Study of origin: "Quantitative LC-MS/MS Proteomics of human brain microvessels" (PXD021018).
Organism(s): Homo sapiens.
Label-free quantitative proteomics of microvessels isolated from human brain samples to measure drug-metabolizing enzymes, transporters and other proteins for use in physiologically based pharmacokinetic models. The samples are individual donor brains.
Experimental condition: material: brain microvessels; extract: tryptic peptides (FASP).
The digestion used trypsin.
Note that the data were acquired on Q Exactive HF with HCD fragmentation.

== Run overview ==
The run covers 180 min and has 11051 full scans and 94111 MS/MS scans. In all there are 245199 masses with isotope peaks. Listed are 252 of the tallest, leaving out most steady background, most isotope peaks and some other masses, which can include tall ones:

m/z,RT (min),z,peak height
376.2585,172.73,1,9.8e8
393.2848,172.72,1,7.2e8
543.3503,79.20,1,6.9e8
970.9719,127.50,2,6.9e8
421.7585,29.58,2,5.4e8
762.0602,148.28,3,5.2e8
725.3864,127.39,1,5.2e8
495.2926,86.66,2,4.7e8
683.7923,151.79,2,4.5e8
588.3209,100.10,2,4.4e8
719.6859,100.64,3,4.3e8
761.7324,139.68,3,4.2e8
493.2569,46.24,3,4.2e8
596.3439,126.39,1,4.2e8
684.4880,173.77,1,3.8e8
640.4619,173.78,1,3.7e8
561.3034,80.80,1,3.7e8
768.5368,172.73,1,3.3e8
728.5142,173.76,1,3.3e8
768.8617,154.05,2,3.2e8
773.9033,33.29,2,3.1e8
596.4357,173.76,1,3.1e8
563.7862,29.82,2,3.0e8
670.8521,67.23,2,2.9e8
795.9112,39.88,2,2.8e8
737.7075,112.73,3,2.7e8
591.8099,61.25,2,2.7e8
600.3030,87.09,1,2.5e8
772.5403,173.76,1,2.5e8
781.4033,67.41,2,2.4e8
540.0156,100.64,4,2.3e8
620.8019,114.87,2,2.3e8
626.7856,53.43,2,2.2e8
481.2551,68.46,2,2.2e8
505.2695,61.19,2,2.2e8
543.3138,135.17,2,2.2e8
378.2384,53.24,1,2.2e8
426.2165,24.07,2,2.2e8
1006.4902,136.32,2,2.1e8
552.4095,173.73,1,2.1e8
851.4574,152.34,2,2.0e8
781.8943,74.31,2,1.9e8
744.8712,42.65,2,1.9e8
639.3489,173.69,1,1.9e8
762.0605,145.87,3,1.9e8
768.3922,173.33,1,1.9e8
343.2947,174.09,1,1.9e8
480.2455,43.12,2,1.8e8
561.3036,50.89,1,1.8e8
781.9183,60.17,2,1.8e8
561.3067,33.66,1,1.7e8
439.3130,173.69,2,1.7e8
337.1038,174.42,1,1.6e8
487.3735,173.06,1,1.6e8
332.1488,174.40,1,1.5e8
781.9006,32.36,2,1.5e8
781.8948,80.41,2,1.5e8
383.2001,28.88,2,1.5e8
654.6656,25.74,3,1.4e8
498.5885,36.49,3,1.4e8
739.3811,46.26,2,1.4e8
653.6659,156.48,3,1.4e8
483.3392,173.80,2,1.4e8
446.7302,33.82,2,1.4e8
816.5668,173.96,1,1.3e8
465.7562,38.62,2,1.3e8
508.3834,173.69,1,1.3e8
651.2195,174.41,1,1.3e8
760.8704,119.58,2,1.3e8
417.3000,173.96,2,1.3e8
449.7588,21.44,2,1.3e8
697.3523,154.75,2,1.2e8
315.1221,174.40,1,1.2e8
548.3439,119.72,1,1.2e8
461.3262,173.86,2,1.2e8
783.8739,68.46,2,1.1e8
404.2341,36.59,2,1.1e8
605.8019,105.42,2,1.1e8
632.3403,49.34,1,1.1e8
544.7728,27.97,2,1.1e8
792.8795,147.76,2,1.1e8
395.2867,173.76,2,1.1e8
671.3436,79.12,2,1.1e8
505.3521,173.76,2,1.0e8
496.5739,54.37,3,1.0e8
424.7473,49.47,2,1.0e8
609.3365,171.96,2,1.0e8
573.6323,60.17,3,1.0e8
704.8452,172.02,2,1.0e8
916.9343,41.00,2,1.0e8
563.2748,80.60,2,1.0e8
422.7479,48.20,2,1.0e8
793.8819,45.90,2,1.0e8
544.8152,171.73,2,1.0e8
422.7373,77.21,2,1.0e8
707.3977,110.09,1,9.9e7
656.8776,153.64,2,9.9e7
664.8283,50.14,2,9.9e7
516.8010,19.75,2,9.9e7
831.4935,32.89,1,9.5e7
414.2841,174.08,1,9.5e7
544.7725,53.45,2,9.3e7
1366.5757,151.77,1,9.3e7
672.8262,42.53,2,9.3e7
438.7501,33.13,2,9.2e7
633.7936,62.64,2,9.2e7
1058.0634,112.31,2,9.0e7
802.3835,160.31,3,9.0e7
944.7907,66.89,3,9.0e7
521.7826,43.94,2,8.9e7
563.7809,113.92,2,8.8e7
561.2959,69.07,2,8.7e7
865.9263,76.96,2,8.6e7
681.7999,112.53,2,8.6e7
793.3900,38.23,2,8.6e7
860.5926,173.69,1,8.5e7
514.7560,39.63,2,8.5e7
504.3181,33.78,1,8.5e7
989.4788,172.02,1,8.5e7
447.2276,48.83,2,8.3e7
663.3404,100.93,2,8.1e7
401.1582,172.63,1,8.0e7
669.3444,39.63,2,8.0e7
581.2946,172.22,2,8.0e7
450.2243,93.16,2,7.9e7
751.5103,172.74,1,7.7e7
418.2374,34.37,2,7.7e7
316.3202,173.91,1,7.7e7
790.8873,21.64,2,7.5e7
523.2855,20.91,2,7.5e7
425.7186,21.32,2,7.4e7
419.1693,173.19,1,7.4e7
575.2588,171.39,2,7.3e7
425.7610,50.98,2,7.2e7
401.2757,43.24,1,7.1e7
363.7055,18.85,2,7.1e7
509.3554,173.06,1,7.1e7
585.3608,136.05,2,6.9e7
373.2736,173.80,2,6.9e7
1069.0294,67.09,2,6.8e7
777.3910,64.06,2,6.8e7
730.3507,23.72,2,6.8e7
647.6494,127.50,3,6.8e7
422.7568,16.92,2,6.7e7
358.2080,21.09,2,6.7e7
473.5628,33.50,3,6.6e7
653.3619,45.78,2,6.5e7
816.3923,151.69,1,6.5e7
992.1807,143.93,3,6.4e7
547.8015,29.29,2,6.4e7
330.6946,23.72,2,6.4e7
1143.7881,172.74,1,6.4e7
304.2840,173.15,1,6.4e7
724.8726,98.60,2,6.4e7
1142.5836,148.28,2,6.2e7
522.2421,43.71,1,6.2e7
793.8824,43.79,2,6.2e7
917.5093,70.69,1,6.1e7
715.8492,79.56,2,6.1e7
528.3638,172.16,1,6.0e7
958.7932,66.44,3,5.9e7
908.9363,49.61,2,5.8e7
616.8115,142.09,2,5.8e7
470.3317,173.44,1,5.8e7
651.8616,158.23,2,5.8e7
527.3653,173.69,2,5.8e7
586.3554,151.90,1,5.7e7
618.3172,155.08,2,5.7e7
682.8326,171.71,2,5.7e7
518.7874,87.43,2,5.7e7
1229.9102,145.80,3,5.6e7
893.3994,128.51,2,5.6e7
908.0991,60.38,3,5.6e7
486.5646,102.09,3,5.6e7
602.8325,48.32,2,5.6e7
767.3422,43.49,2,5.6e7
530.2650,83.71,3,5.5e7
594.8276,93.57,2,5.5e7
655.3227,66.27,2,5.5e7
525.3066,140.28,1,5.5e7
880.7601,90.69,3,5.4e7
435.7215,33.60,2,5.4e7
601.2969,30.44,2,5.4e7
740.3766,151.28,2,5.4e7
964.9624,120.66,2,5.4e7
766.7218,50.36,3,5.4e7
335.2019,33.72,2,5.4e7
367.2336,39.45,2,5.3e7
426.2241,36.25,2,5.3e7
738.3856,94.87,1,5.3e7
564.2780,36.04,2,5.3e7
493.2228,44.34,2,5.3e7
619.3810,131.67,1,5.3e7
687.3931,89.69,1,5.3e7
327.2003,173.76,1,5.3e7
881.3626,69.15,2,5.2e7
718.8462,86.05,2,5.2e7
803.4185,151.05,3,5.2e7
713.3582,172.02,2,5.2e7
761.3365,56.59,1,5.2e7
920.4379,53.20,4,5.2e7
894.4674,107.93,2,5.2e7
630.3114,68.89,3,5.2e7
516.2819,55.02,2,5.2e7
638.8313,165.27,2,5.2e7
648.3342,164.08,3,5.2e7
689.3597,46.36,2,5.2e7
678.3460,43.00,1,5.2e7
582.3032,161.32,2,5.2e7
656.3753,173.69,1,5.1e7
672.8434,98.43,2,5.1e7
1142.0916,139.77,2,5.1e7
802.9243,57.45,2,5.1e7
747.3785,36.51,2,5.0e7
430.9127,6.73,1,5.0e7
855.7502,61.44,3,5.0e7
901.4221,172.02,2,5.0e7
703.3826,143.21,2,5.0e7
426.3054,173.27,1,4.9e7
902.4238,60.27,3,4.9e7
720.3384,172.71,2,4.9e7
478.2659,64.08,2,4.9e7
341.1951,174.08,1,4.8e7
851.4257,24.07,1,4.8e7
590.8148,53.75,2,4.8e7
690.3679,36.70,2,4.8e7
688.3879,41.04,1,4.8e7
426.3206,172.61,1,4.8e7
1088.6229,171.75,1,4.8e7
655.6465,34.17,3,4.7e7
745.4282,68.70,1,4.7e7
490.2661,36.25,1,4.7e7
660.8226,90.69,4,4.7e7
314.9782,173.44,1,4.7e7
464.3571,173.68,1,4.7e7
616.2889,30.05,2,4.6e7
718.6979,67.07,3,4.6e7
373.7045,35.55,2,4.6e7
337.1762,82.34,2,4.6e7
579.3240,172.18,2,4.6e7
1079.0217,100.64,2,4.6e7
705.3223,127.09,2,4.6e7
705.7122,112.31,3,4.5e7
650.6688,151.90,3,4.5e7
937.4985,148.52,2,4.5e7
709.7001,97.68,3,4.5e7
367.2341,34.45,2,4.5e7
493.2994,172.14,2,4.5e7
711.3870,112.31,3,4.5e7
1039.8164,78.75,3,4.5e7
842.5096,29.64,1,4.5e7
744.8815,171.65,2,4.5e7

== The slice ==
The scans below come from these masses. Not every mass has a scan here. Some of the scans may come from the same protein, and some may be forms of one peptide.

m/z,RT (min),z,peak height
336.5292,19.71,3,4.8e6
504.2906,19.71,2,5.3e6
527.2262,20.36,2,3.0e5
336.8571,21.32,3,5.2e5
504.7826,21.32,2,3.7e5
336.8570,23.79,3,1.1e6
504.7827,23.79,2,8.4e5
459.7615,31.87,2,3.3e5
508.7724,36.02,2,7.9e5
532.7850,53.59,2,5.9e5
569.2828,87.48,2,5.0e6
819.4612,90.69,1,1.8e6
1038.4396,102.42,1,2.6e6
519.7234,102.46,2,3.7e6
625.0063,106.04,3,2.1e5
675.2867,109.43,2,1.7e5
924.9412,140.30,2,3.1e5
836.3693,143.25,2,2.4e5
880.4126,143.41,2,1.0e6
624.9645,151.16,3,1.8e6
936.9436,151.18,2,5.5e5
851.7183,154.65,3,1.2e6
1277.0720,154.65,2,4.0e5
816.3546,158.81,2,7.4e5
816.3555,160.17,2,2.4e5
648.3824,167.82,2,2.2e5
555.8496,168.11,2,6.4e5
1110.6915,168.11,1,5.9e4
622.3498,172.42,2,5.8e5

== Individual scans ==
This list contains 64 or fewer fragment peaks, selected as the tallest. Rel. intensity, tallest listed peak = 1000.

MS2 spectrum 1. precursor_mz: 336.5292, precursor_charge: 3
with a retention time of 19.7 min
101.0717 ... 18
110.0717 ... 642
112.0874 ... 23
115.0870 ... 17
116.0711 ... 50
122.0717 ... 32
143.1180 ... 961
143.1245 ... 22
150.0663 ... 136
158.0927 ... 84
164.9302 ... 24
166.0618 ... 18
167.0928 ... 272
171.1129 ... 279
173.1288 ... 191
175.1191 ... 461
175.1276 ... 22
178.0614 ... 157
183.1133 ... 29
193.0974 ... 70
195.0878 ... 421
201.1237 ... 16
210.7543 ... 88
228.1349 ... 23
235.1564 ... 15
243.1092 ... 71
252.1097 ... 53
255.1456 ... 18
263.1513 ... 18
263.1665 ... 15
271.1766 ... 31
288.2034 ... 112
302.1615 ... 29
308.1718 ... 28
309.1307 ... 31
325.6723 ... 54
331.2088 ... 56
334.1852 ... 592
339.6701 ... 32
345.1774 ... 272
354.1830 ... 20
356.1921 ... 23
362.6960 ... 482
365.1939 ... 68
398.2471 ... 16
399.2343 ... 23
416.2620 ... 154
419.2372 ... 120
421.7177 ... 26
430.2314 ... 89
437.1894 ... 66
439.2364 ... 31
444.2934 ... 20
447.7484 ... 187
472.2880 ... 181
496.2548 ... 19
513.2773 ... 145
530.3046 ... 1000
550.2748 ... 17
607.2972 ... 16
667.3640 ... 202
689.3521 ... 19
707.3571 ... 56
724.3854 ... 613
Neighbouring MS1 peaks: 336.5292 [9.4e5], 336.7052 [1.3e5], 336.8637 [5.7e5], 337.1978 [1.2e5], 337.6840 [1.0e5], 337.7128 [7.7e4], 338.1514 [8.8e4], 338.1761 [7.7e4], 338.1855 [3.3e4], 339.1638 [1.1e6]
Candidates:
- LGLGHNQIR (secure, 99%)
What each peak is: 530.3046 -> y4, 143.1180 -> a2, 110.0717 -> imm H, 724.3854 -> y6, 334.1852 -> y5²⁺, 362.6960 -> y6²⁺, 175.1191 -> y1, 195.0878 -> internal-GH, 171.1129 -> b2, 167.0928 -> internal-GH-CO, 667.3640 -> y5, 447.7484 -> y8²⁺, 416.2620 -> y3, 513.2773 -> y4-NH3, 419.2372 -> y7²⁺, 288.2034 -> y2, 158.0927 -> y1-NH3, 243.1092 -> internal-NQ, 365.1939 -> internal-GLGH, 437.1894 -> internal-GHNQ, 707.3571 -> y6-NH3, 325.6723 -> y5-NH3²⁺, 252.1097 -> internal-HN, 309.1307 -> internal-GHN, 271.1766 -> y2-NH3, 439.2364 -> y8-NH3²⁺, 308.1718 -> internal-LGH, 228.1349 -> internal-GLG, 399.2343 -> y3-NH3, 356.1921 -> internal-NQI, 112.0874 -> imm R-NH3, 354.1830 -> y6-NH3²⁺, 101.0717 -> imm Q

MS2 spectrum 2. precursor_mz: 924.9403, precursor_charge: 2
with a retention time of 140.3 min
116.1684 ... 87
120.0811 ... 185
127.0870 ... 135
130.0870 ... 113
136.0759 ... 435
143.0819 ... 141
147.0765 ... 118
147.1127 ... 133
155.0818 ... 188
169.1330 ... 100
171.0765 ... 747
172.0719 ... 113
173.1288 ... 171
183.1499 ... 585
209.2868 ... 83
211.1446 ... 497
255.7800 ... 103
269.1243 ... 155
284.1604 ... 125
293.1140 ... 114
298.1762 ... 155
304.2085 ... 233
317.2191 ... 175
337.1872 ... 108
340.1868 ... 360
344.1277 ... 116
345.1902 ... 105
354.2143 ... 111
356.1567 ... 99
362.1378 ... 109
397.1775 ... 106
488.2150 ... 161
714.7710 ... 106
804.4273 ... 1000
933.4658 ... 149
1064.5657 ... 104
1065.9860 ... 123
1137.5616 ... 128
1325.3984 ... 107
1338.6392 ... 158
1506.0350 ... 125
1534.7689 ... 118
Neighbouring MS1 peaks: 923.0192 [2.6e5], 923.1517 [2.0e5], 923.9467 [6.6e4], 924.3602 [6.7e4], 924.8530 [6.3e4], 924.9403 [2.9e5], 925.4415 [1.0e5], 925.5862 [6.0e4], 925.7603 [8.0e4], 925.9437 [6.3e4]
Candidates:
- GNPLENSGFEPGAFDGLK (probable, 90%)
What each peak is: 804.4273 -> y8, 340.1868 -> internal-PLE, 120.0811 -> imm F, 317.2191 -> y3, 488.2150 -> internal-PGAFD, 1338.6392 -> y13, 269.1243 -> b3, 933.4658 -> y9, 147.1127 -> y1, 1137.5616 -> y11, 172.0719 -> b2, 130.0870 -> y1-NH3

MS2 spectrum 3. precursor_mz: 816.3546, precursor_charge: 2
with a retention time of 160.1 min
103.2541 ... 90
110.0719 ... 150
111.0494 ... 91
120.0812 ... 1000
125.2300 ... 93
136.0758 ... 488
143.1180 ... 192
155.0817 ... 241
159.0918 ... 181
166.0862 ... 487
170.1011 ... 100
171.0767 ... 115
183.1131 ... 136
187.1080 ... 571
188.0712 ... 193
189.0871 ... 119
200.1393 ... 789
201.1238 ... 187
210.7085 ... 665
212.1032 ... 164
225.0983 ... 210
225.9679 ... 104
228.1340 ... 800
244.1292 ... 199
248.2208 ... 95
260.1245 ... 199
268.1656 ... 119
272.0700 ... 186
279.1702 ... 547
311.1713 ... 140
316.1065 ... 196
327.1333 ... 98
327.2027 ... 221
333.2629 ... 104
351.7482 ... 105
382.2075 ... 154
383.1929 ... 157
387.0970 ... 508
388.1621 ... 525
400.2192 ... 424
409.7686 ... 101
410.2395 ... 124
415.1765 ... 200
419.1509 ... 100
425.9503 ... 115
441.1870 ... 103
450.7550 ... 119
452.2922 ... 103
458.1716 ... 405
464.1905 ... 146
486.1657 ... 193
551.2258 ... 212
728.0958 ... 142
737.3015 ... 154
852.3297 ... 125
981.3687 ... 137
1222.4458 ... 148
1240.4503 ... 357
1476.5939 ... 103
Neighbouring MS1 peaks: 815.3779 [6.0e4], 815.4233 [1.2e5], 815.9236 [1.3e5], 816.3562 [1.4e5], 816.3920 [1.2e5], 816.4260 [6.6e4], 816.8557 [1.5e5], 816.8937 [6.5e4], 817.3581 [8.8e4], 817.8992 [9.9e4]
Candidates:
- SHYYWDEDSGLLF (secure, 99%)
What each peak is: 120.0812 -> imm F, 279.1702 -> y2, 388.1621 -> b3, 136.0758 -> imm Y, 166.0862 -> y1, 1240.4503 -> b10, 551.2258 -> b4, 225.0983 -> b2, 159.0918 -> imm W, 737.3015 -> b5, 110.0719 -> imm H, 1222.4458 -> b10-H2O, 464.1905 -> internal-HYY, 981.3687 -> b7, 852.3297 -> b6

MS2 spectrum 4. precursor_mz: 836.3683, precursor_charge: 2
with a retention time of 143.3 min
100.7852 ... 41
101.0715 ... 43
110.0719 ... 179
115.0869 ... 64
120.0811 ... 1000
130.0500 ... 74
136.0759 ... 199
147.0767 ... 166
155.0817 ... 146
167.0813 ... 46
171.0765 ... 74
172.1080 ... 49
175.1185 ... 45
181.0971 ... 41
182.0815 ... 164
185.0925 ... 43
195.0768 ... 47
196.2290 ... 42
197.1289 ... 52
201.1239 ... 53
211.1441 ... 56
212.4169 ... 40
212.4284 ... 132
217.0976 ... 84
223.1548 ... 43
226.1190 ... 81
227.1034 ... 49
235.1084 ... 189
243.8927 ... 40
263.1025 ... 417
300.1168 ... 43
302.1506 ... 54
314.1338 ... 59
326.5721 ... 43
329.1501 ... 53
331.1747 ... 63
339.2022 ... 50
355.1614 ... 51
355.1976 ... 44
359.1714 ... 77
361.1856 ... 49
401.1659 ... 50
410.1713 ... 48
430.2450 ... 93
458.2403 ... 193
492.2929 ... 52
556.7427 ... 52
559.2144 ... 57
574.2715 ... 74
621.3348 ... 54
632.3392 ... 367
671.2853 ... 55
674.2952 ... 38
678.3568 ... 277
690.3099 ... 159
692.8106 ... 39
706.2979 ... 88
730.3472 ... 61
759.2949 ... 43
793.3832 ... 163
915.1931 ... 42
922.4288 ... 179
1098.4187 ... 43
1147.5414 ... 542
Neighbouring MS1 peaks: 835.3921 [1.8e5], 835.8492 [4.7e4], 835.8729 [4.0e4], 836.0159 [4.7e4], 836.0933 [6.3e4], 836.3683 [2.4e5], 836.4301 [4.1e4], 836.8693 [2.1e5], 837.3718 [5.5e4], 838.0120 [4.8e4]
Candidates:
- FDFDPQEDGELGFR (secure, 99%)
What each peak is: 120.0811 -> imm F, 1147.5414 -> y10, 263.1025 -> b2, 678.3568 -> y6, 235.1084 -> a2, 922.4288 -> y8, 793.3832 -> y7, 226.1190 -> internal-PQ, 574.2715 -> y10²⁺, 621.3348 -> y5, 492.2929 -> y4, 355.1614 -> internal-PQE, 410.1713 -> b3, 175.1185 -> y1, 101.0715 -> imm Q

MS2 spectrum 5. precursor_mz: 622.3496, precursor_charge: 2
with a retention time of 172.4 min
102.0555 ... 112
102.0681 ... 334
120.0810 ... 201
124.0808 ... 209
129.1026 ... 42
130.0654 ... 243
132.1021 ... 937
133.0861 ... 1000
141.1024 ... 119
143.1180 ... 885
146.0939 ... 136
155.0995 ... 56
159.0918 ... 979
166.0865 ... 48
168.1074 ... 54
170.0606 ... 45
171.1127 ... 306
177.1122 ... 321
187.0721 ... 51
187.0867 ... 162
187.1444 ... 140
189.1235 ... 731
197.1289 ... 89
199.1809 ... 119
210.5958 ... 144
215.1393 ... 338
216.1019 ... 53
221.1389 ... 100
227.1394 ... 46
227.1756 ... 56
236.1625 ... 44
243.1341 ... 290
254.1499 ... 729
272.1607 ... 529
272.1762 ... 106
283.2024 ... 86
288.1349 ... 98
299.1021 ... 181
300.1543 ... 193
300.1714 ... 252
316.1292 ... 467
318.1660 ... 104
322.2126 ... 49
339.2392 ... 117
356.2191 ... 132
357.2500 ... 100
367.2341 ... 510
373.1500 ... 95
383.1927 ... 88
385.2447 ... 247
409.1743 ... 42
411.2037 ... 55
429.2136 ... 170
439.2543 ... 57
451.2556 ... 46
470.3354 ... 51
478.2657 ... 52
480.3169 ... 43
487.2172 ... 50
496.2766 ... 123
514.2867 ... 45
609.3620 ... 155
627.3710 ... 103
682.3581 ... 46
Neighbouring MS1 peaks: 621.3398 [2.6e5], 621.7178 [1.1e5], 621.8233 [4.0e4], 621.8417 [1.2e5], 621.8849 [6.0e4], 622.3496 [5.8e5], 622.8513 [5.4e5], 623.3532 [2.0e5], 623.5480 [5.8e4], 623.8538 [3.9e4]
Candidates:
- GLTLIELWEGL (secure, 99%)
What each peak is: 159.0918 -> imm W, 132.1021 -> y1, 143.1180 -> a2, 189.1235 -> y2, 254.1499 -> b3-H2O, 272.1607 -> b3, 367.2341 -> b4-H2O, 316.1292 -> internal-WE, 215.1393 -> internal-LT, 171.1127 -> b2, 243.1341 -> internal-IE, 300.1714 -> internal-LW, 385.2447 -> b4, 300.1543 -> y3-H2O, 429.2136 -> internal-ELW, 609.3620 -> b6-H2O, 187.1444 -> internal-LT-CO, 356.2191 -> internal-LIE, 199.1809 -> internal-LI-CO, 102.0555 -> imm E, 272.1762 -> internal-LW-CO, 318.1660 -> y3, 627.3710 -> b6, 357.2500 -> a4, 288.1349 -> internal-WE-CO, 373.1500 -> internal-WEG, 197.1289 -> internal-LT-H2O, 227.1756 -> internal-LI, 411.2037 -> internal-ELW-H2O, 187.0721 -> internal-EG, 480.3169 -> b5-H2O

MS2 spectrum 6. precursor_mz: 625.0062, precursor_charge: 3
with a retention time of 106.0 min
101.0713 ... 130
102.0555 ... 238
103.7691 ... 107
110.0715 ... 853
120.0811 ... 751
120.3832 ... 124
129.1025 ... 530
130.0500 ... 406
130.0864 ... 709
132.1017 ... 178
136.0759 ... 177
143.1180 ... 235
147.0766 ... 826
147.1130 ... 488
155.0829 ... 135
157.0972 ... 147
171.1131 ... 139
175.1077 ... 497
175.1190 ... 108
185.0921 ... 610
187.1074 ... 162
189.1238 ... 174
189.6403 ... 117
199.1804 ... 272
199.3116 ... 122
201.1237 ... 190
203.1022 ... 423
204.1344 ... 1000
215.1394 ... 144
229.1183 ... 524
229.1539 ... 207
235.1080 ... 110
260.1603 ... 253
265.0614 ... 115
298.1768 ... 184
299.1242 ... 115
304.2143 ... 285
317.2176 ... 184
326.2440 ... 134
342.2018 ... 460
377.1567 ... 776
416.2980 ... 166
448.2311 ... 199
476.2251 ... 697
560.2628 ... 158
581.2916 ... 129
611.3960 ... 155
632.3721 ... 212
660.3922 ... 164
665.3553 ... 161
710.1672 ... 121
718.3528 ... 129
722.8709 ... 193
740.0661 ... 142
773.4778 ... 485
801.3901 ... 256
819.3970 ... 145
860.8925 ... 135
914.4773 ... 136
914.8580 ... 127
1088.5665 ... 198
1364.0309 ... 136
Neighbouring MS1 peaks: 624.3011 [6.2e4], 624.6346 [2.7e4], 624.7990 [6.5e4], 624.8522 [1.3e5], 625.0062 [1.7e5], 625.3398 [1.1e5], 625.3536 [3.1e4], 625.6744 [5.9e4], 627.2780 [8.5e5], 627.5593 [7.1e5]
Candidates:
- TTLLDLQNNDISELRK (probable, 90%)
What each peak is: 130.0864 -> y1-NH3, 185.0921 -> b2-H2O, 129.1025 -> y1-H2O, 175.1077 -> a2, 147.1130 -> y1, 342.2018 -> internal-LLD, 203.1022 -> b2, 102.0555 -> imm E, 632.3721 -> y5, 1088.5665 -> y9, 722.8709 -> y12²⁺, 298.1768 -> b3-H2O, 416.2980 -> y3, 665.3553 -> y11²⁺, 101.0713 -> imm Q

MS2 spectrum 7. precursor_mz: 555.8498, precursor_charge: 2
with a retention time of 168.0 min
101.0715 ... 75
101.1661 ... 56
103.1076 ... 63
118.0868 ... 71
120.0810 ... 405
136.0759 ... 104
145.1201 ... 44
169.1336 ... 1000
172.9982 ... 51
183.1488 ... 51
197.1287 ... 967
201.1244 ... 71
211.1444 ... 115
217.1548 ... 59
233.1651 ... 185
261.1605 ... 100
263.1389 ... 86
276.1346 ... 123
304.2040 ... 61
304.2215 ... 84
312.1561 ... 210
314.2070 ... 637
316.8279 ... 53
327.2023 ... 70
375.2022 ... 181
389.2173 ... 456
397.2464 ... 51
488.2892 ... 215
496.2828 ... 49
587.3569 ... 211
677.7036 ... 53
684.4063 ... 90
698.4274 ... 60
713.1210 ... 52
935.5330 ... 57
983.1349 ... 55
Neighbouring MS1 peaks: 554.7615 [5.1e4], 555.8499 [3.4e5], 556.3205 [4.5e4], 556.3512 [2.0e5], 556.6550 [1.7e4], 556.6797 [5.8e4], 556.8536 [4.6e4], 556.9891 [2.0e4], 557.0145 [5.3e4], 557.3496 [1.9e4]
Candidates:
- IFQVVPIPVV (secure, 99%)
What each peak is: 314.2070 -> y3, 389.2173 -> b3, 120.0810 -> imm F, 488.2892 -> b4, 587.3569 -> b5, 233.1651 -> a2, 375.2022 -> internal-FQV, 261.1605 -> b2, 684.4063 -> b6, 101.0715 -> imm Q, 118.0868 -> y1, 327.2023 -> internal-QVV, 217.1548 -> y2

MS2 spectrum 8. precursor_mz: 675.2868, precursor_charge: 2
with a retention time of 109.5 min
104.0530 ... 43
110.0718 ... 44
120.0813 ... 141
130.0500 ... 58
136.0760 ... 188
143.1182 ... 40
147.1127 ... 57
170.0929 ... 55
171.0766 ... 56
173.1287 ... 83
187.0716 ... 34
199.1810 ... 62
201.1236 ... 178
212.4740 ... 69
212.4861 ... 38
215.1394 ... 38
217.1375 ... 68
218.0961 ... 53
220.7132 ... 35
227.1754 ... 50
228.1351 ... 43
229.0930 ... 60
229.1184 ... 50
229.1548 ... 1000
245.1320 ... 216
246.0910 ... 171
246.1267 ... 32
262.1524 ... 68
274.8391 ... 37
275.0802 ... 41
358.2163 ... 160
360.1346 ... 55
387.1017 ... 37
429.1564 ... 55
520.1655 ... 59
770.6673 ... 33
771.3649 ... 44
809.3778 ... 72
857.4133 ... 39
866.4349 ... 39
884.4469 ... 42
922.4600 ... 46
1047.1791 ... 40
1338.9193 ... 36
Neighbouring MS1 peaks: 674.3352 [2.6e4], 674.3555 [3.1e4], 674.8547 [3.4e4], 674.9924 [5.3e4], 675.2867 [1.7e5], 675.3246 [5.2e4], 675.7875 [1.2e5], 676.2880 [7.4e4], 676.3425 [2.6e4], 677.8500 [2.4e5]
Candidates:
- NMNC(+57.02)IEMGGNPL (favoured, 65%)
- none of these (outside chance, 35%)
What each peak is: 229.1548 -> y2, 246.0910 -> b2, 229.0930 -> internal-GGN, 520.1655 -> b4, 360.1346 -> b3, 218.0961 -> a2, 104.0530 -> imm M

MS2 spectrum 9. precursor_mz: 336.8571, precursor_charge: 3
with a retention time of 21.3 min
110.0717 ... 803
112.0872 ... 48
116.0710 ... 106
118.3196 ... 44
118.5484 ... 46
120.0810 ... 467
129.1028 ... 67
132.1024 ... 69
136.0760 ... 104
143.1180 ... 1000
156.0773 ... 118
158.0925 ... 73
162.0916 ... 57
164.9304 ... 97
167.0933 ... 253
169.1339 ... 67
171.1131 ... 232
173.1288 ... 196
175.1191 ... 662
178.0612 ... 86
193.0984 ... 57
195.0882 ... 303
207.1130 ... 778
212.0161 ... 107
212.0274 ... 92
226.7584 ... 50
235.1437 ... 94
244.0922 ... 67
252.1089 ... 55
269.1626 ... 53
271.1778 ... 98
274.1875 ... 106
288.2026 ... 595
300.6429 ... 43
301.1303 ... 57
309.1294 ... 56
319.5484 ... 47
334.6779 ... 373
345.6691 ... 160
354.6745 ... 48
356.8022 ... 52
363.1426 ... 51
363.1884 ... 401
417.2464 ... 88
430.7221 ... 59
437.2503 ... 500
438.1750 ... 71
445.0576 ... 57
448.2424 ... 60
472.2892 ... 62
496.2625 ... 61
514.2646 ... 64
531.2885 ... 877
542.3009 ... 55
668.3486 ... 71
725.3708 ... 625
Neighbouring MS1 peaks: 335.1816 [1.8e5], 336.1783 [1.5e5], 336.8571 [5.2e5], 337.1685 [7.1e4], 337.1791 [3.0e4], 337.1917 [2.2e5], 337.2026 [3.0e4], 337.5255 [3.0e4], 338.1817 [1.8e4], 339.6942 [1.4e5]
Compared with scan 1, the neutral mass is about 0.98 Da heavier. The peaks in common include that scan's b2, y1 and y2. Moved by the same mass, divided by the ion's charge: that scan's y3 to 417.2464, y4 to 531.2885, y5 to 668.3486, y5²⁺ to 334.6779, y6 to 725.3708.
Candidates:
- LGLGHNQ(+0.98)IR (probable, 95%)
What each peak is: 143.1180 -> a2, 531.2885 -> y4, 110.0717 -> imm H, 175.1191 -> y1, 725.3708 -> y6, 288.2026 -> y2, 363.1884 -> y6²⁺, 334.6779 -> y5²⁺, 195.0882 -> internal-GH, 167.0933 -> internal-GH-CO, 171.1131 -> b2, 271.1778 -> y2-NH3, 417.2464 -> y3, 158.0925 -> y1-NH3, 438.1750 -> internal-GHNQ(+0.98), 668.3486 -> y5, 244.0922 -> internal-NQ(+0.98), 514.2646 -> y4-NH3, 448.2424 -> y8²⁺, 309.1294 -> internal-GHN, 252.1089 -> internal-HN, 354.6745 -> y6-NH3²⁺, 112.0872 -> imm R-NH3

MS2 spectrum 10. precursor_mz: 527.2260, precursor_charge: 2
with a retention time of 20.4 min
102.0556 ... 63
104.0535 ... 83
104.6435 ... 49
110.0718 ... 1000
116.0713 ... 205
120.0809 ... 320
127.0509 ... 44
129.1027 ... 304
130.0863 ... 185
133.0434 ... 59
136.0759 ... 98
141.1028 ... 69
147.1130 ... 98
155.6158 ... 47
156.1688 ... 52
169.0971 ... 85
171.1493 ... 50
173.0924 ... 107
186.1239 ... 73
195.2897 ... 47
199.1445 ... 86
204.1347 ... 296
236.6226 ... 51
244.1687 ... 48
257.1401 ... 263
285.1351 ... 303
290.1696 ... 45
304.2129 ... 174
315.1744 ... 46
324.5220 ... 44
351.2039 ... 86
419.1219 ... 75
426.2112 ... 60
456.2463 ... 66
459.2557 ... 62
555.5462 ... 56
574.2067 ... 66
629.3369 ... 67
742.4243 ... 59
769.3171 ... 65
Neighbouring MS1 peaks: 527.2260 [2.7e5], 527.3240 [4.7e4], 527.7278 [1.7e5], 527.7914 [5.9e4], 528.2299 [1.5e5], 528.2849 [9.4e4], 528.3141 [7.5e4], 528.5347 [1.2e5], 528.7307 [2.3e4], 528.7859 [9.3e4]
Candidates:
- HFC(+57.02)EEFGK (secure, 99%)
What each peak is: 110.0718 -> imm H, 120.0809 -> imm F, 129.1027 -> y1-H2O, 285.1351 -> b2, 204.1347 -> y2, 257.1401 -> a2, 130.0863 -> y1-NH3, 147.1130 -> y1, 351.2039 -> y3, 419.1219 -> internal-C(+57.02)EE, 186.1239 -> y2-H2O, 574.2067 -> b4, 769.3171 -> y6, 102.0556 -> imm E, 133.0434 -> imm C(cam)

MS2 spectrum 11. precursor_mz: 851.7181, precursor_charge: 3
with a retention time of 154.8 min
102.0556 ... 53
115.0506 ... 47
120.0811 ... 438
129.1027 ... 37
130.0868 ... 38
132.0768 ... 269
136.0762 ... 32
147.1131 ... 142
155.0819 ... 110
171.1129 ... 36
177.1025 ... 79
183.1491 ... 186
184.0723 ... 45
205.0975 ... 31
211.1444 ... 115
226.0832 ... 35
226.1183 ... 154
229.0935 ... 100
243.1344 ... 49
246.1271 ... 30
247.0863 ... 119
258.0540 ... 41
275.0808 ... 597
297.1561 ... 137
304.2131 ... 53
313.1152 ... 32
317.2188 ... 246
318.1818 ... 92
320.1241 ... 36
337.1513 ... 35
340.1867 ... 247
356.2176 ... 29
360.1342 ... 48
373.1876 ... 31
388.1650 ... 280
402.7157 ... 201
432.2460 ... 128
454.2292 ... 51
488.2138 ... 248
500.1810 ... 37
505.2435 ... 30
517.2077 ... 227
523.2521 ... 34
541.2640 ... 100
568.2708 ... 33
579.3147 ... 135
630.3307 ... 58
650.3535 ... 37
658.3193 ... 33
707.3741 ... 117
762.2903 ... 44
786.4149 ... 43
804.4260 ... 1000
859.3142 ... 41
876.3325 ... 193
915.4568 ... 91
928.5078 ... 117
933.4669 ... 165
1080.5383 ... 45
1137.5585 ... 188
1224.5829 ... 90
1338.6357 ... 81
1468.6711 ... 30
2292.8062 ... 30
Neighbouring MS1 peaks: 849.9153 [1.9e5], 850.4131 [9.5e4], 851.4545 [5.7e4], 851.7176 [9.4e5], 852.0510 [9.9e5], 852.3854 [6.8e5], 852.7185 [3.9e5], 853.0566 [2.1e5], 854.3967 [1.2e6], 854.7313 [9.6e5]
Against scan 2, the neutral mass is about 704.27 Da heavier. Shared peaks include scan 2's y1, y3, y8, y9, y11 and y13. Moved by the same mass: that scan's b2 to 876.3325 (b8 here).
Candidates:
- NC(+57.02)IEMGGNPLENSGFEPGAFDGLK (secure, 99%)
What each peak is: 804.4260 -> y8, 275.0808 -> b2, 120.0811 -> imm F, 388.1650 -> b3, 488.2138 -> internal-PGAFD, 340.1867 -> internal-PLE, 317.2188 -> y3, 517.2077 -> b4, 402.7157 -> y8²⁺, 876.3325 -> b8, 1137.5585 -> y11, 183.1491 -> internal-PL-CO, 933.4669 -> y9, 226.1183 -> internal-PGA, 147.1131 -> y1, 579.3147 -> y5, 432.2460 -> y4, 247.0863 -> a2, 707.3741 -> y7, 211.1444 -> internal-PL, 155.0819 -> internal-PG, 229.0935 -> internal-GGN, 541.2640 -> internal-PLENS, 915.4568 -> y9-H2O, 1224.5829 -> y12, 1338.6357 -> y13, 177.1025 -> internal-GF-CO, 102.0556 -> imm E, 454.2292 -> internal-NPLE, 243.1344 -> internal-IE, 360.1342 -> internal-MGGN, 115.0506 -> internal-GG, 1080.5383 -> y10, 762.2903 -> b7, 786.4149 -> y8-H2O, 859.3142 -> b8-NH3, 258.0540 -> b2-NH3, 130.0868 -> y1-NH3, 650.3535 -> y6, 129.1027 -> y1-H2O, 500.1810 -> b4-NH3, 171.1129 -> internal-GL, 320.1241 -> internal-FDG, 373.1876 -> internal-PGAF, 205.0975 -> internal-GF

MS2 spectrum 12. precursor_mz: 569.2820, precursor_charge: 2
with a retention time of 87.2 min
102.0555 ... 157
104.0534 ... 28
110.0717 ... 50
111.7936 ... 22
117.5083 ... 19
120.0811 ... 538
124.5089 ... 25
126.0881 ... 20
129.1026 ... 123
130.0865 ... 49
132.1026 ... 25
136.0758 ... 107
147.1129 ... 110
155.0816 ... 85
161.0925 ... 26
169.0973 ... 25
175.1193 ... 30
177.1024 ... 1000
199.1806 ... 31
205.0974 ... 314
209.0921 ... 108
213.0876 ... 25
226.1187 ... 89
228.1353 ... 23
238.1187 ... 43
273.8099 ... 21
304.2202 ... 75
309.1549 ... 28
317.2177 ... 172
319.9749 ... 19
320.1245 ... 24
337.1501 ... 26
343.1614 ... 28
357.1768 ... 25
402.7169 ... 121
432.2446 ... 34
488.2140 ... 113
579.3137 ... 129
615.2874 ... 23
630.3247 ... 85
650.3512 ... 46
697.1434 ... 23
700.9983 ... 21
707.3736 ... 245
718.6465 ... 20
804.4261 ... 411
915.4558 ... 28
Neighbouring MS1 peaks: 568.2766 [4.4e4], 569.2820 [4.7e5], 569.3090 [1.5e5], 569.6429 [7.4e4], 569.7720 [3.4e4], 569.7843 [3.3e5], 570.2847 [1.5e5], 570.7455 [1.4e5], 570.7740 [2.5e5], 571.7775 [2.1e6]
Against scan 2, this peptide measures about 711.32 Da lighter. Recurring here: scan 2's y1, y3 and y8.
Candidates:
- GFEPGAFDGLK (secure, 99%)
What each peak is: 177.1024 -> a2, 120.0811 -> imm F, 804.4261 -> y8, 205.0974 -> b2, 707.3736 -> y7, 317.2177 -> y3, 102.0555 -> imm E, 579.3137 -> y5, 129.1026 -> y1-H2O, 402.7169 -> y8²⁺, 488.2140 -> b5, 147.1129 -> y1, 226.1187 -> internal-PGA, 155.0816 -> internal-PG, 130.0865 -> y1-NH3, 650.3512 -> y6, 432.2446 -> y4, 915.4558 -> y9-H2O, 320.1245 -> internal-FDG

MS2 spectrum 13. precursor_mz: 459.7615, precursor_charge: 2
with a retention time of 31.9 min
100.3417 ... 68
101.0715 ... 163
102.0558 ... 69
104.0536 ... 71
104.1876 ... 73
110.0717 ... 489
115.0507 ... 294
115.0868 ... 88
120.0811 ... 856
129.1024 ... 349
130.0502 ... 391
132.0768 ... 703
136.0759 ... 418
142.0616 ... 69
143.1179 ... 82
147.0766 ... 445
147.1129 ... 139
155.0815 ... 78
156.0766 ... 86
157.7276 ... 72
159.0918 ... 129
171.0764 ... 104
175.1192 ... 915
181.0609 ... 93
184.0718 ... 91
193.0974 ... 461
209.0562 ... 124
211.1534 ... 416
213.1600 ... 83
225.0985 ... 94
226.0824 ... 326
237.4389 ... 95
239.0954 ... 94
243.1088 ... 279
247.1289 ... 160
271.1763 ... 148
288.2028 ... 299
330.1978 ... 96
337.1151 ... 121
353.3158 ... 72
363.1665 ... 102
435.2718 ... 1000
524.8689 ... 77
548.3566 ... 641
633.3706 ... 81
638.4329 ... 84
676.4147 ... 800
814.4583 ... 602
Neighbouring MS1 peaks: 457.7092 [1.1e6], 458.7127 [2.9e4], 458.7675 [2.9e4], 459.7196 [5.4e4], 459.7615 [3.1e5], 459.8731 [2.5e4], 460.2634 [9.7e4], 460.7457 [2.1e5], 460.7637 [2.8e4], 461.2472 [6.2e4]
Candidates:
- NQQIFLR (secure, 99%)
What each peak is: 435.2718 -> y3, 175.1192 -> y1, 120.0811 -> imm F, 676.4147 -> y5, 548.3566 -> y4, 226.0824 -> b2-NH3, 288.2028 -> y2, 243.1088 -> b2, 101.0715 -> imm Q, 271.1763 -> y2-NH3, 330.1978 -> y5-NH3²⁺, 225.0985 -> b2-H2O

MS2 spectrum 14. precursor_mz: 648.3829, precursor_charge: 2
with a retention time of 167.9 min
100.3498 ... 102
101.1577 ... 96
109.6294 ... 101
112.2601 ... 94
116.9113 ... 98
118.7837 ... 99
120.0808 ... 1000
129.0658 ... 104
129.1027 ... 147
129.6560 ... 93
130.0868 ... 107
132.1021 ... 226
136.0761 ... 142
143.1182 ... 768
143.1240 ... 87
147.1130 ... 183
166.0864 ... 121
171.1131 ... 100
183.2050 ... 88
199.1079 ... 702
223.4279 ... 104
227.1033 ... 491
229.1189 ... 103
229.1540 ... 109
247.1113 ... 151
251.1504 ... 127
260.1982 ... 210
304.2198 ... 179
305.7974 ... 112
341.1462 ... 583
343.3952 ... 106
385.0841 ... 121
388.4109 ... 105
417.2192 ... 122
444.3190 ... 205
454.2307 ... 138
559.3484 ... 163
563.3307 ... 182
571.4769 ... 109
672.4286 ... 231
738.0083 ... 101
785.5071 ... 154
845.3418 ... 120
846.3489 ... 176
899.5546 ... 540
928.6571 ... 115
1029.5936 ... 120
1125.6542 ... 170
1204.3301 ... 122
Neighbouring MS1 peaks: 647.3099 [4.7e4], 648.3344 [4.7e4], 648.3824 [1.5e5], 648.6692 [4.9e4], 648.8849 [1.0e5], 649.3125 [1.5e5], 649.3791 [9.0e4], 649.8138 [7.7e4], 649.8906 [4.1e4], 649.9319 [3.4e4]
Candidates:
- GIPENLIDALLK (secure, 99%)
What each peak is: 143.1182 -> a2, 341.1462 -> internal-PEN, 899.5546 -> y8, 672.4286 -> y6, 260.1982 -> y2, 444.3190 -> y4, 147.1130 -> y1, 563.3307 -> y10²⁺, 1125.6542 -> y10, 559.3484 -> y5, 785.5071 -> y7, 129.1027 -> y1-H2O, 454.2307 -> internal-IPEN, 130.0868 -> y1-NH3, 171.1131 -> b2

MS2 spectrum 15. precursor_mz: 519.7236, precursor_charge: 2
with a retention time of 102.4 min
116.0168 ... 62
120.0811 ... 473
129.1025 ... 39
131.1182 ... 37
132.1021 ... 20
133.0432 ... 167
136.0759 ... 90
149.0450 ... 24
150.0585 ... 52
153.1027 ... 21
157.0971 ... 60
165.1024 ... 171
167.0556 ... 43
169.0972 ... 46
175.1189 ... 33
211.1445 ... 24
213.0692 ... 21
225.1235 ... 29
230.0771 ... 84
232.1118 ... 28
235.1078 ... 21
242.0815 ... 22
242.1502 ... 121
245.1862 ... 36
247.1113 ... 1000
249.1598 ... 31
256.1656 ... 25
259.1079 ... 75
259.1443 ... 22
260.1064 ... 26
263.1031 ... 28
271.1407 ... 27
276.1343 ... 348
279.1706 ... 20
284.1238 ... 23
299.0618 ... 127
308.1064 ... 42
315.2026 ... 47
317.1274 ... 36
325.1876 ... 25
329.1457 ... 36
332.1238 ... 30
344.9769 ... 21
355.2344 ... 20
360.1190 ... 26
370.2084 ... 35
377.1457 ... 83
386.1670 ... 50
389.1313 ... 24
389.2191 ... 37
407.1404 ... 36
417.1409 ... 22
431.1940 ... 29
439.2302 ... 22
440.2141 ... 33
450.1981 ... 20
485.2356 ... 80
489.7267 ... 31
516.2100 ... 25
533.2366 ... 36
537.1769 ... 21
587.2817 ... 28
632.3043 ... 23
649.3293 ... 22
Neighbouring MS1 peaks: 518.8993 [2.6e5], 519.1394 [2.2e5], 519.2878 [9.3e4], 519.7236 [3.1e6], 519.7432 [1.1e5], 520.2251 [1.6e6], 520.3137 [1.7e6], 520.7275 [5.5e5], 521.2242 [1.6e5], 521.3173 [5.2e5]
Candidates:
- VGVNDFC(+57.02)PM (secure, 99%)
What each peak is: 247.1113 -> y2, 120.0811 -> imm F, 133.0432 -> imm C(cam), 230.0771 -> internal-ND, 377.1457 -> internal-NDF, 485.2356 -> b5, 157.0971 -> b2, 150.0585 -> y1, 386.1670 -> internal-GVND, 308.1064 -> internal-FC(+57.02), 129.1025 -> a2, 329.1457 -> internal-VND, 407.1404 -> y3, 370.2084 -> b4, 263.1031 -> internal-DF, 271.1407 -> internal-GVN, 256.1656 -> b3, 389.1313 -> y3-H2O, 632.3043 -> b6, 537.1769 -> internal-NDFC(+57.02), 235.1078 -> internal-DF-CO

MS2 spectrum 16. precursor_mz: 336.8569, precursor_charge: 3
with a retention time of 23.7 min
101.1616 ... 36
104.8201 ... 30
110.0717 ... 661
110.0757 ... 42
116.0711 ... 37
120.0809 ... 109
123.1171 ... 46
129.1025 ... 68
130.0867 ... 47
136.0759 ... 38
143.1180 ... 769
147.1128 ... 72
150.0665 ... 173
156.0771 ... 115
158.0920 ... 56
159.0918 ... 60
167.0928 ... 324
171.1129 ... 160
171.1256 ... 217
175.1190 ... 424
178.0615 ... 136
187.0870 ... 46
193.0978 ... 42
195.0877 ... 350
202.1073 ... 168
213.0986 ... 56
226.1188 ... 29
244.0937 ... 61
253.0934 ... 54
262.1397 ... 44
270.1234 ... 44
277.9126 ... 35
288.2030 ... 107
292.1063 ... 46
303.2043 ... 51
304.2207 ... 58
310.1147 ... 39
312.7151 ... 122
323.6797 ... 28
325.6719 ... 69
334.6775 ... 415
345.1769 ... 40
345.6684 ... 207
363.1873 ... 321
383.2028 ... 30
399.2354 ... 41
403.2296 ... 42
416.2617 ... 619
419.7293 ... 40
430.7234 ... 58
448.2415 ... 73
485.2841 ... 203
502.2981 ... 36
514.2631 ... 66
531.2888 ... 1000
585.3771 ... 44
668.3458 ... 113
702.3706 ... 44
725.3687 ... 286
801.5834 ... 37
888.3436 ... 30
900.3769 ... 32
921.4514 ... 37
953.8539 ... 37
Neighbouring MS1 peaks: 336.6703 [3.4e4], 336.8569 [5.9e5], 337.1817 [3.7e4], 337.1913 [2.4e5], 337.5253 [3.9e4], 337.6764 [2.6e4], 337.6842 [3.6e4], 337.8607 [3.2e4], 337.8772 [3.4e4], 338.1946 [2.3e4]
Same precursor as scan 9, but 2 min later. A modification may sit on another residue here, which would move the fragments between the two sites. Recurring here: scan 9's y1, y2, y4, y5, y5²⁺, y6, y6²⁺ and y8²⁺.
Candidates:
- LGLGHN(+0.98)QIR (secure, 98%)
What each peak is: 531.2888 -> y4, 143.1180 -> a2, 110.0717 -> imm H, 416.2617 -> y3, 175.1190 -> y1, 334.6775 -> y5²⁺, 195.0877 -> internal-GH, 167.0928 -> internal-GH-CO, 363.1873 -> y6²⁺, 725.3687 -> y6, 171.1129 -> b2, 668.3458 -> y5, 288.2030 -> y2, 448.2415 -> y8²⁺, 514.2631 -> y4-NH3, 244.0937 -> internal-N(+0.98)Q, 158.0920 -> y1-NH3, 253.0934 -> internal-HN(+0.98), 399.2354 -> y3-NH3, 419.7293 -> y7²⁺, 310.1147 -> internal-GHN(+0.98)

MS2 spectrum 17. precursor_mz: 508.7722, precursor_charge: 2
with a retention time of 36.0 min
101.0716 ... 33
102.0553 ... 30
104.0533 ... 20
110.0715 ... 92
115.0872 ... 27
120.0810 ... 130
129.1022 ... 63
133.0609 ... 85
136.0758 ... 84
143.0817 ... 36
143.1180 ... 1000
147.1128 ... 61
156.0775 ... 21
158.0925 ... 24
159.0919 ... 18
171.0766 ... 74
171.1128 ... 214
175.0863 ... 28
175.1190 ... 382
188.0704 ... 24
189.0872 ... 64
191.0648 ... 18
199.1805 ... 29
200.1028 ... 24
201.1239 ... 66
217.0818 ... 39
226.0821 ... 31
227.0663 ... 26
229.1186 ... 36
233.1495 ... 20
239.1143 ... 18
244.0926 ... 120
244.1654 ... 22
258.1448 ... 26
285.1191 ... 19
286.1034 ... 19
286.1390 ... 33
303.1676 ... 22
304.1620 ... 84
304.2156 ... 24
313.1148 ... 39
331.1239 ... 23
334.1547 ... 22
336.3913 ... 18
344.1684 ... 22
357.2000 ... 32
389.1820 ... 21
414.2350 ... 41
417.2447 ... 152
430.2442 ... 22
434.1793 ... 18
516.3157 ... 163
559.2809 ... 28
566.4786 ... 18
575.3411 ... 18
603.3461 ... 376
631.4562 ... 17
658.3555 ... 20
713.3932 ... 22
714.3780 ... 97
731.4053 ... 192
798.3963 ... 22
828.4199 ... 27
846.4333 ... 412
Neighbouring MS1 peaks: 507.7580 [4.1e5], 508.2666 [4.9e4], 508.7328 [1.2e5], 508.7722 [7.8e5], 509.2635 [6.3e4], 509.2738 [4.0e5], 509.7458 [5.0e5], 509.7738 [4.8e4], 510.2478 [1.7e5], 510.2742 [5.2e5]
Candidates:
- GIDQSVLER (secure, 99%)
What each peak is: 143.1180 -> a2, 846.4333 -> y7, 175.1190 -> y1, 603.3461 -> y5, 171.1128 -> b2, 731.4053 -> y6, 516.3157 -> y4, 417.2447 -> y3, 244.0926 -> internal-DQ, 714.3780 -> y6-NH3, 304.1620 -> y2, 201.1239 -> internal-ID-CO, 313.1148 -> internal-DQS-H2O, 229.1186 -> internal-ID, 286.1390 -> b3, 101.0716 -> imm Q, 357.2000 -> y6-H2O²⁺, 102.0553 -> imm E, 828.4199 -> y7-H2O, 258.1448 -> a3, 158.0925 -> y1-NH3, 331.1239 -> internal-DQS

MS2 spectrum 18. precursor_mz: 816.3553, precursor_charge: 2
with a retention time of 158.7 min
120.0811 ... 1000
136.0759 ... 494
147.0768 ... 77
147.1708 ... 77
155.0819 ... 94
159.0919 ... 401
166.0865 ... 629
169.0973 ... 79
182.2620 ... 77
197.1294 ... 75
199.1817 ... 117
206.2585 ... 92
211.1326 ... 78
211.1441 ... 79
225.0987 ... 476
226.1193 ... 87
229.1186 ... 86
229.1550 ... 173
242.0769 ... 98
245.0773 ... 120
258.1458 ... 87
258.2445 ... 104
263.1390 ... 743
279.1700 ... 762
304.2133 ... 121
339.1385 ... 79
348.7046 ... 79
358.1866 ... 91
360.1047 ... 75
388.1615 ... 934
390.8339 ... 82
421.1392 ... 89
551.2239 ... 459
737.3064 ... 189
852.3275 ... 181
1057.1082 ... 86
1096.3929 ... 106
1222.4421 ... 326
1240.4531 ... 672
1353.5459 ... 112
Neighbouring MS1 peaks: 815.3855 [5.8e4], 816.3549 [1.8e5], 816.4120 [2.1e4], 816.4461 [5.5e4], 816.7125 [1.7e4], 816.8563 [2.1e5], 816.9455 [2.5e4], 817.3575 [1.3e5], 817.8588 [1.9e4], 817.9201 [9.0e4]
Same precursor as scan 3. The peaks in common include that scan's b2, b3, b4, b5, b6, b10, y1 and y2.
Candidates:
- SHYYWDEDSGLLF (secure, 99%)
What each peak is: 120.0811 -> imm F, 388.1615 -> b3, 279.1700 -> y2, 1240.4531 -> b10, 166.0865 -> y1, 136.0759 -> imm Y, 225.0987 -> b2, 551.2239 -> b4, 159.0919 -> imm W, 1222.4421 -> b10-H2O, 737.3064 -> b5, 852.3275 -> b6, 245.0773 -> internal-DE, 1353.5459 -> b11, 1096.3929 -> b8, 258.1458 -> internal-SGL, 360.1047 -> internal-DED

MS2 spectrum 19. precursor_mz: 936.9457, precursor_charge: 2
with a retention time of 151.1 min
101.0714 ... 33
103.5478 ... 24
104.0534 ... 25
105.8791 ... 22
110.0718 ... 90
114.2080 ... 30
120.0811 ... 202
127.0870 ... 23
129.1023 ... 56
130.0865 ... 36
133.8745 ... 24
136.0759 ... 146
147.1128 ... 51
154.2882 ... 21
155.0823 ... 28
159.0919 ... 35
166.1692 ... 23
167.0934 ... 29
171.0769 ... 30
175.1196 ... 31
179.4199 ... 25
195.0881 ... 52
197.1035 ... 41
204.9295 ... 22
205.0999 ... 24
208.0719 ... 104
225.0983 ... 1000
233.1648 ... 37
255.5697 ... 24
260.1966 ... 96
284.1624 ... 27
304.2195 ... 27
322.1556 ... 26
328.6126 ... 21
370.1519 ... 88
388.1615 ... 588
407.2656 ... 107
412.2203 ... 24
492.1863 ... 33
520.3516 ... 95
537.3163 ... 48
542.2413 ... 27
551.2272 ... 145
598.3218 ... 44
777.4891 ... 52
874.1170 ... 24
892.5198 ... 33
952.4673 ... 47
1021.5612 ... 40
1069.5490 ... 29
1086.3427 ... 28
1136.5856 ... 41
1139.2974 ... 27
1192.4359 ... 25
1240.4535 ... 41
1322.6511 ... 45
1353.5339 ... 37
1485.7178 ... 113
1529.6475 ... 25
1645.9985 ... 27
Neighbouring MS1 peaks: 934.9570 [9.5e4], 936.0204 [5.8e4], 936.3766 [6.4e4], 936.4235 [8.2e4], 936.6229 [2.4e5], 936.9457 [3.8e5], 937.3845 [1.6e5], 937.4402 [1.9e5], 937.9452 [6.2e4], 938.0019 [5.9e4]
Compared with scan 18, this peptide measures about 241.18 Da heavier. Recurring here: that scan's b2, b3, b4, b10 and b11. Shifted by that mass: scan 18's y1 to 407.2656 (y3 here), y2 to 520.3516 (y4 here).
Candidates:
- SHYYWDEDSGLLFLK (secure, 99%)
What each peak is: 225.0983 -> b2, 388.1615 -> b3, 120.0811 -> imm F, 136.0759 -> imm Y, 551.2272 -> b4, 1485.7178 -> y12, 407.2656 -> y3, 260.1966 -> y2, 520.3516 -> y4, 110.0718 -> imm H, 370.1519 -> b3-H2O, 129.1023 -> y1-H2O, 777.4891 -> y7, 147.1128 -> y1, 1322.6511 -> y11, 197.1035 -> a2, 1136.5856 -> y10, 1240.4535 -> b10, 1021.5612 -> y9, 1353.5339 -> b11, 130.0865 -> y1-NH3, 159.0919 -> imm W, 892.5198 -> y8

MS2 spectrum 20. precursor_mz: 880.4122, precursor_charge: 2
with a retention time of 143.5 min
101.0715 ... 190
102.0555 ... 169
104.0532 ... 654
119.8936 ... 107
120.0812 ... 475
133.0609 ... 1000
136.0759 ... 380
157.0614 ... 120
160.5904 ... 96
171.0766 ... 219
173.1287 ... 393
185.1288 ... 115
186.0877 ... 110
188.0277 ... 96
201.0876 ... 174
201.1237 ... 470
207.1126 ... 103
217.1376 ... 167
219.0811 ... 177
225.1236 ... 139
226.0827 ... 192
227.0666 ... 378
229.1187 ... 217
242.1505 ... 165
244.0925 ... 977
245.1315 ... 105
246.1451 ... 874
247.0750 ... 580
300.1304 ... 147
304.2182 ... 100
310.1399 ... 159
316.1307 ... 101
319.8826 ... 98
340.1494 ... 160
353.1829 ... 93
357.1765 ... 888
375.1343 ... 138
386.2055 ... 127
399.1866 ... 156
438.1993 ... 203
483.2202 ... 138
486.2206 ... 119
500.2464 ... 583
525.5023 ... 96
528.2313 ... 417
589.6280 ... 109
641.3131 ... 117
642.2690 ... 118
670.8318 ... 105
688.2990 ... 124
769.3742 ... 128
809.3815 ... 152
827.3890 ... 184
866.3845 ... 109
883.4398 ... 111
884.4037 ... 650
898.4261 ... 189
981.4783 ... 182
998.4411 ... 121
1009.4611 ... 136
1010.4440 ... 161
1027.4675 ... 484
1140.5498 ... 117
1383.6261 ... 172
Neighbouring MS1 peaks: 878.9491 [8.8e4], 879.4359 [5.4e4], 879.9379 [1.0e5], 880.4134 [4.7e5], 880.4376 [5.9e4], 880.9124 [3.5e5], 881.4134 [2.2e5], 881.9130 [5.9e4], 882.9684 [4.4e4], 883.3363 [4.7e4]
Candidates:
- SLGQNPTEAELQDMIN (secure, 99%)
What each peak is: 133.0609 -> y1, 357.1765 -> internal-LQD, 246.1451 -> y2, 104.0532 -> imm M, 500.2464 -> b5, 1027.4675 -> b10, 201.1237 -> b2, 528.2313 -> internal-PTEAE, 173.1287 -> a2, 229.1187 -> y2-NH3, 101.0715 -> imm Q, 898.4261 -> b9, 827.3890 -> b8, 1383.6261 -> b13, 102.0555 -> imm E, 1010.4440 -> b10-NH3, 399.1866 -> internal-PTEA, 809.3815 -> b8-H2O, 300.1304 -> internal-GQN, 483.2202 -> b5-NH3, 375.1343 -> internal-QDM, 1009.4611 -> b10-H2O, 386.2055 -> b4, 486.2206 -> internal-ELQD, 641.3131 -> internal-PTEAEL, 1140.5498 -> b11

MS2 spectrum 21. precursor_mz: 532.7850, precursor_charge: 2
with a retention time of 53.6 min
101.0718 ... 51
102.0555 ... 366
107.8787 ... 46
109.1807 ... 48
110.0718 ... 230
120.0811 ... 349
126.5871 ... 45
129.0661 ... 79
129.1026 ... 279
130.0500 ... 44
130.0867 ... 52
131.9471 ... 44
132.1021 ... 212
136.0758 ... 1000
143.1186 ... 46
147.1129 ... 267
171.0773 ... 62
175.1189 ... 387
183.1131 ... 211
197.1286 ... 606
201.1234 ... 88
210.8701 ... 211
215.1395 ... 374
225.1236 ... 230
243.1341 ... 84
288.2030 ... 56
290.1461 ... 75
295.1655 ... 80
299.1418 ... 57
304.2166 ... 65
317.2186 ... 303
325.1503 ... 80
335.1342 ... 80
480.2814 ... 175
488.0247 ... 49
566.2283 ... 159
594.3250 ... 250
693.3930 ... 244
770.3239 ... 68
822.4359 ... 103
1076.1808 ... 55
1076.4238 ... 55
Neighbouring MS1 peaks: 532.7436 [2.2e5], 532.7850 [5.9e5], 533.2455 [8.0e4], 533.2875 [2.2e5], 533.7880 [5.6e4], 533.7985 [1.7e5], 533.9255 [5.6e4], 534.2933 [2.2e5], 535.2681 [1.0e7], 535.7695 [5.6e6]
Candidates:
- ELEVNYGLK (secure, 99%)
What each peak is: 136.0758 -> imm Y, 215.1395 -> a2, 102.0555 -> a1, 317.2186 -> y3, 129.1026 -> y1-H2O, 147.1129 -> y1, 594.3250 -> y5, 693.3930 -> y6, 225.1236 -> b2-H2O, 480.2814 -> y4, 822.4359 -> y7, 243.1341 -> b2, 335.1342 -> internal-NYG, 130.0867 -> y1-NH3

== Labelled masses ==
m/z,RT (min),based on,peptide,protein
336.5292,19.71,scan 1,LGLGHNQIR,BGN
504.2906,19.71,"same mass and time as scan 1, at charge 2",LGLGHNQIR,BGN
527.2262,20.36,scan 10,HFC(+57.02)EEFGK,HSPA4
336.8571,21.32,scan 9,LGLGHNQ(+0.98)IR,BGN
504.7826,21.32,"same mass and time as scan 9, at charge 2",LGLGHNQ(+0.98)IR,BGN
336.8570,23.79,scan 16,LGLGHN(+0.98)QIR,BGN
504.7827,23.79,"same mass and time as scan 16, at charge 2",LGLGHN(+0.98)QIR,BGN
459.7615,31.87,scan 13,NQQIFLR,GRB2
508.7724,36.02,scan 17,GIDQSVLER,MYO1B
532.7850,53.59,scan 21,ELEVNYGLK,TRIM2
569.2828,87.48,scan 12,GFEPGAFDGLK,BGN
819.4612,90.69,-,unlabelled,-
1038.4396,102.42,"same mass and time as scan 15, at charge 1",VGVNDFC(+57.02)PM,BGN
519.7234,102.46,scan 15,VGVNDFC(+57.02)PM,BGN
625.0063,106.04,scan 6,TTLLDLQNNDISELRK,BGN
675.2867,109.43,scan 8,NMNC(+57.02)IEMGGNPL (uncertain),"BGN, if the peptide is right"
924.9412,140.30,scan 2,GNPLENSGFEPGAFDGLK,BGN
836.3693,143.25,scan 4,FDFDPQEDGELGFR,GRB2
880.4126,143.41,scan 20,SLGQNPTEAELQDMIN,CALM1
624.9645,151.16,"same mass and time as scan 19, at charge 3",SHYYWDEDSGLLFLK,CEMIP
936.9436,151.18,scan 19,SHYYWDEDSGLLFLK,CEMIP
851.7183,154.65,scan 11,NC(+57.02)IEMGGNPLENSGFEPGAFDGLK,BGN
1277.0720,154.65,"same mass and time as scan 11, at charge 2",NC(+57.02)IEMGGNPLENSGFEPGAFDGLK,BGN
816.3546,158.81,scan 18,SHYYWDEDSGLLF,CEMIP
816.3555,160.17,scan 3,SHYYWDEDSGLLF,CEMIP
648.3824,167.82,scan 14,GIPENLIDALLK,OXCT1
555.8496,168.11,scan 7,IFQVVPIPVV,CEMIP
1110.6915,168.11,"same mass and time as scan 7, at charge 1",IFQVVPIPVV,CEMIP
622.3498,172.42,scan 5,GLTLIELWEGL,OXCT1

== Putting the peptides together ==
- Scans 1, 2, 6, 9, 11, 12, 15 and 16: 6 peptides of Biglycan (BGN, P21810). These scans cover residues 92-107, 186-209, 258-266 and 315-323 of its 368 residues. Scan 8 may belong here too.
- Scans 3, 7, 18 and 19: 3 peptides of Cell migration-inducing and hyaluronan-binding protein (CEMIP, Q8WUJ3). These scans cover residues 1127-1141 and 1347-1356 of its 1361 residues.
- Scans 4 and 13: 2 peptides of Growth factor receptor-bound protein 2 (GRB2, P62993). These scans cover residues 143-149 and 165-178 of its 217 residues.
- Scans 5 and 14: 2 peptides of Succinyl-CoA:3-ketoacid coenzyme A transferase 1, mitochondrial (OXCT1, P55809). These scans cover residues 68-79 and 483-493 of its 520 residues.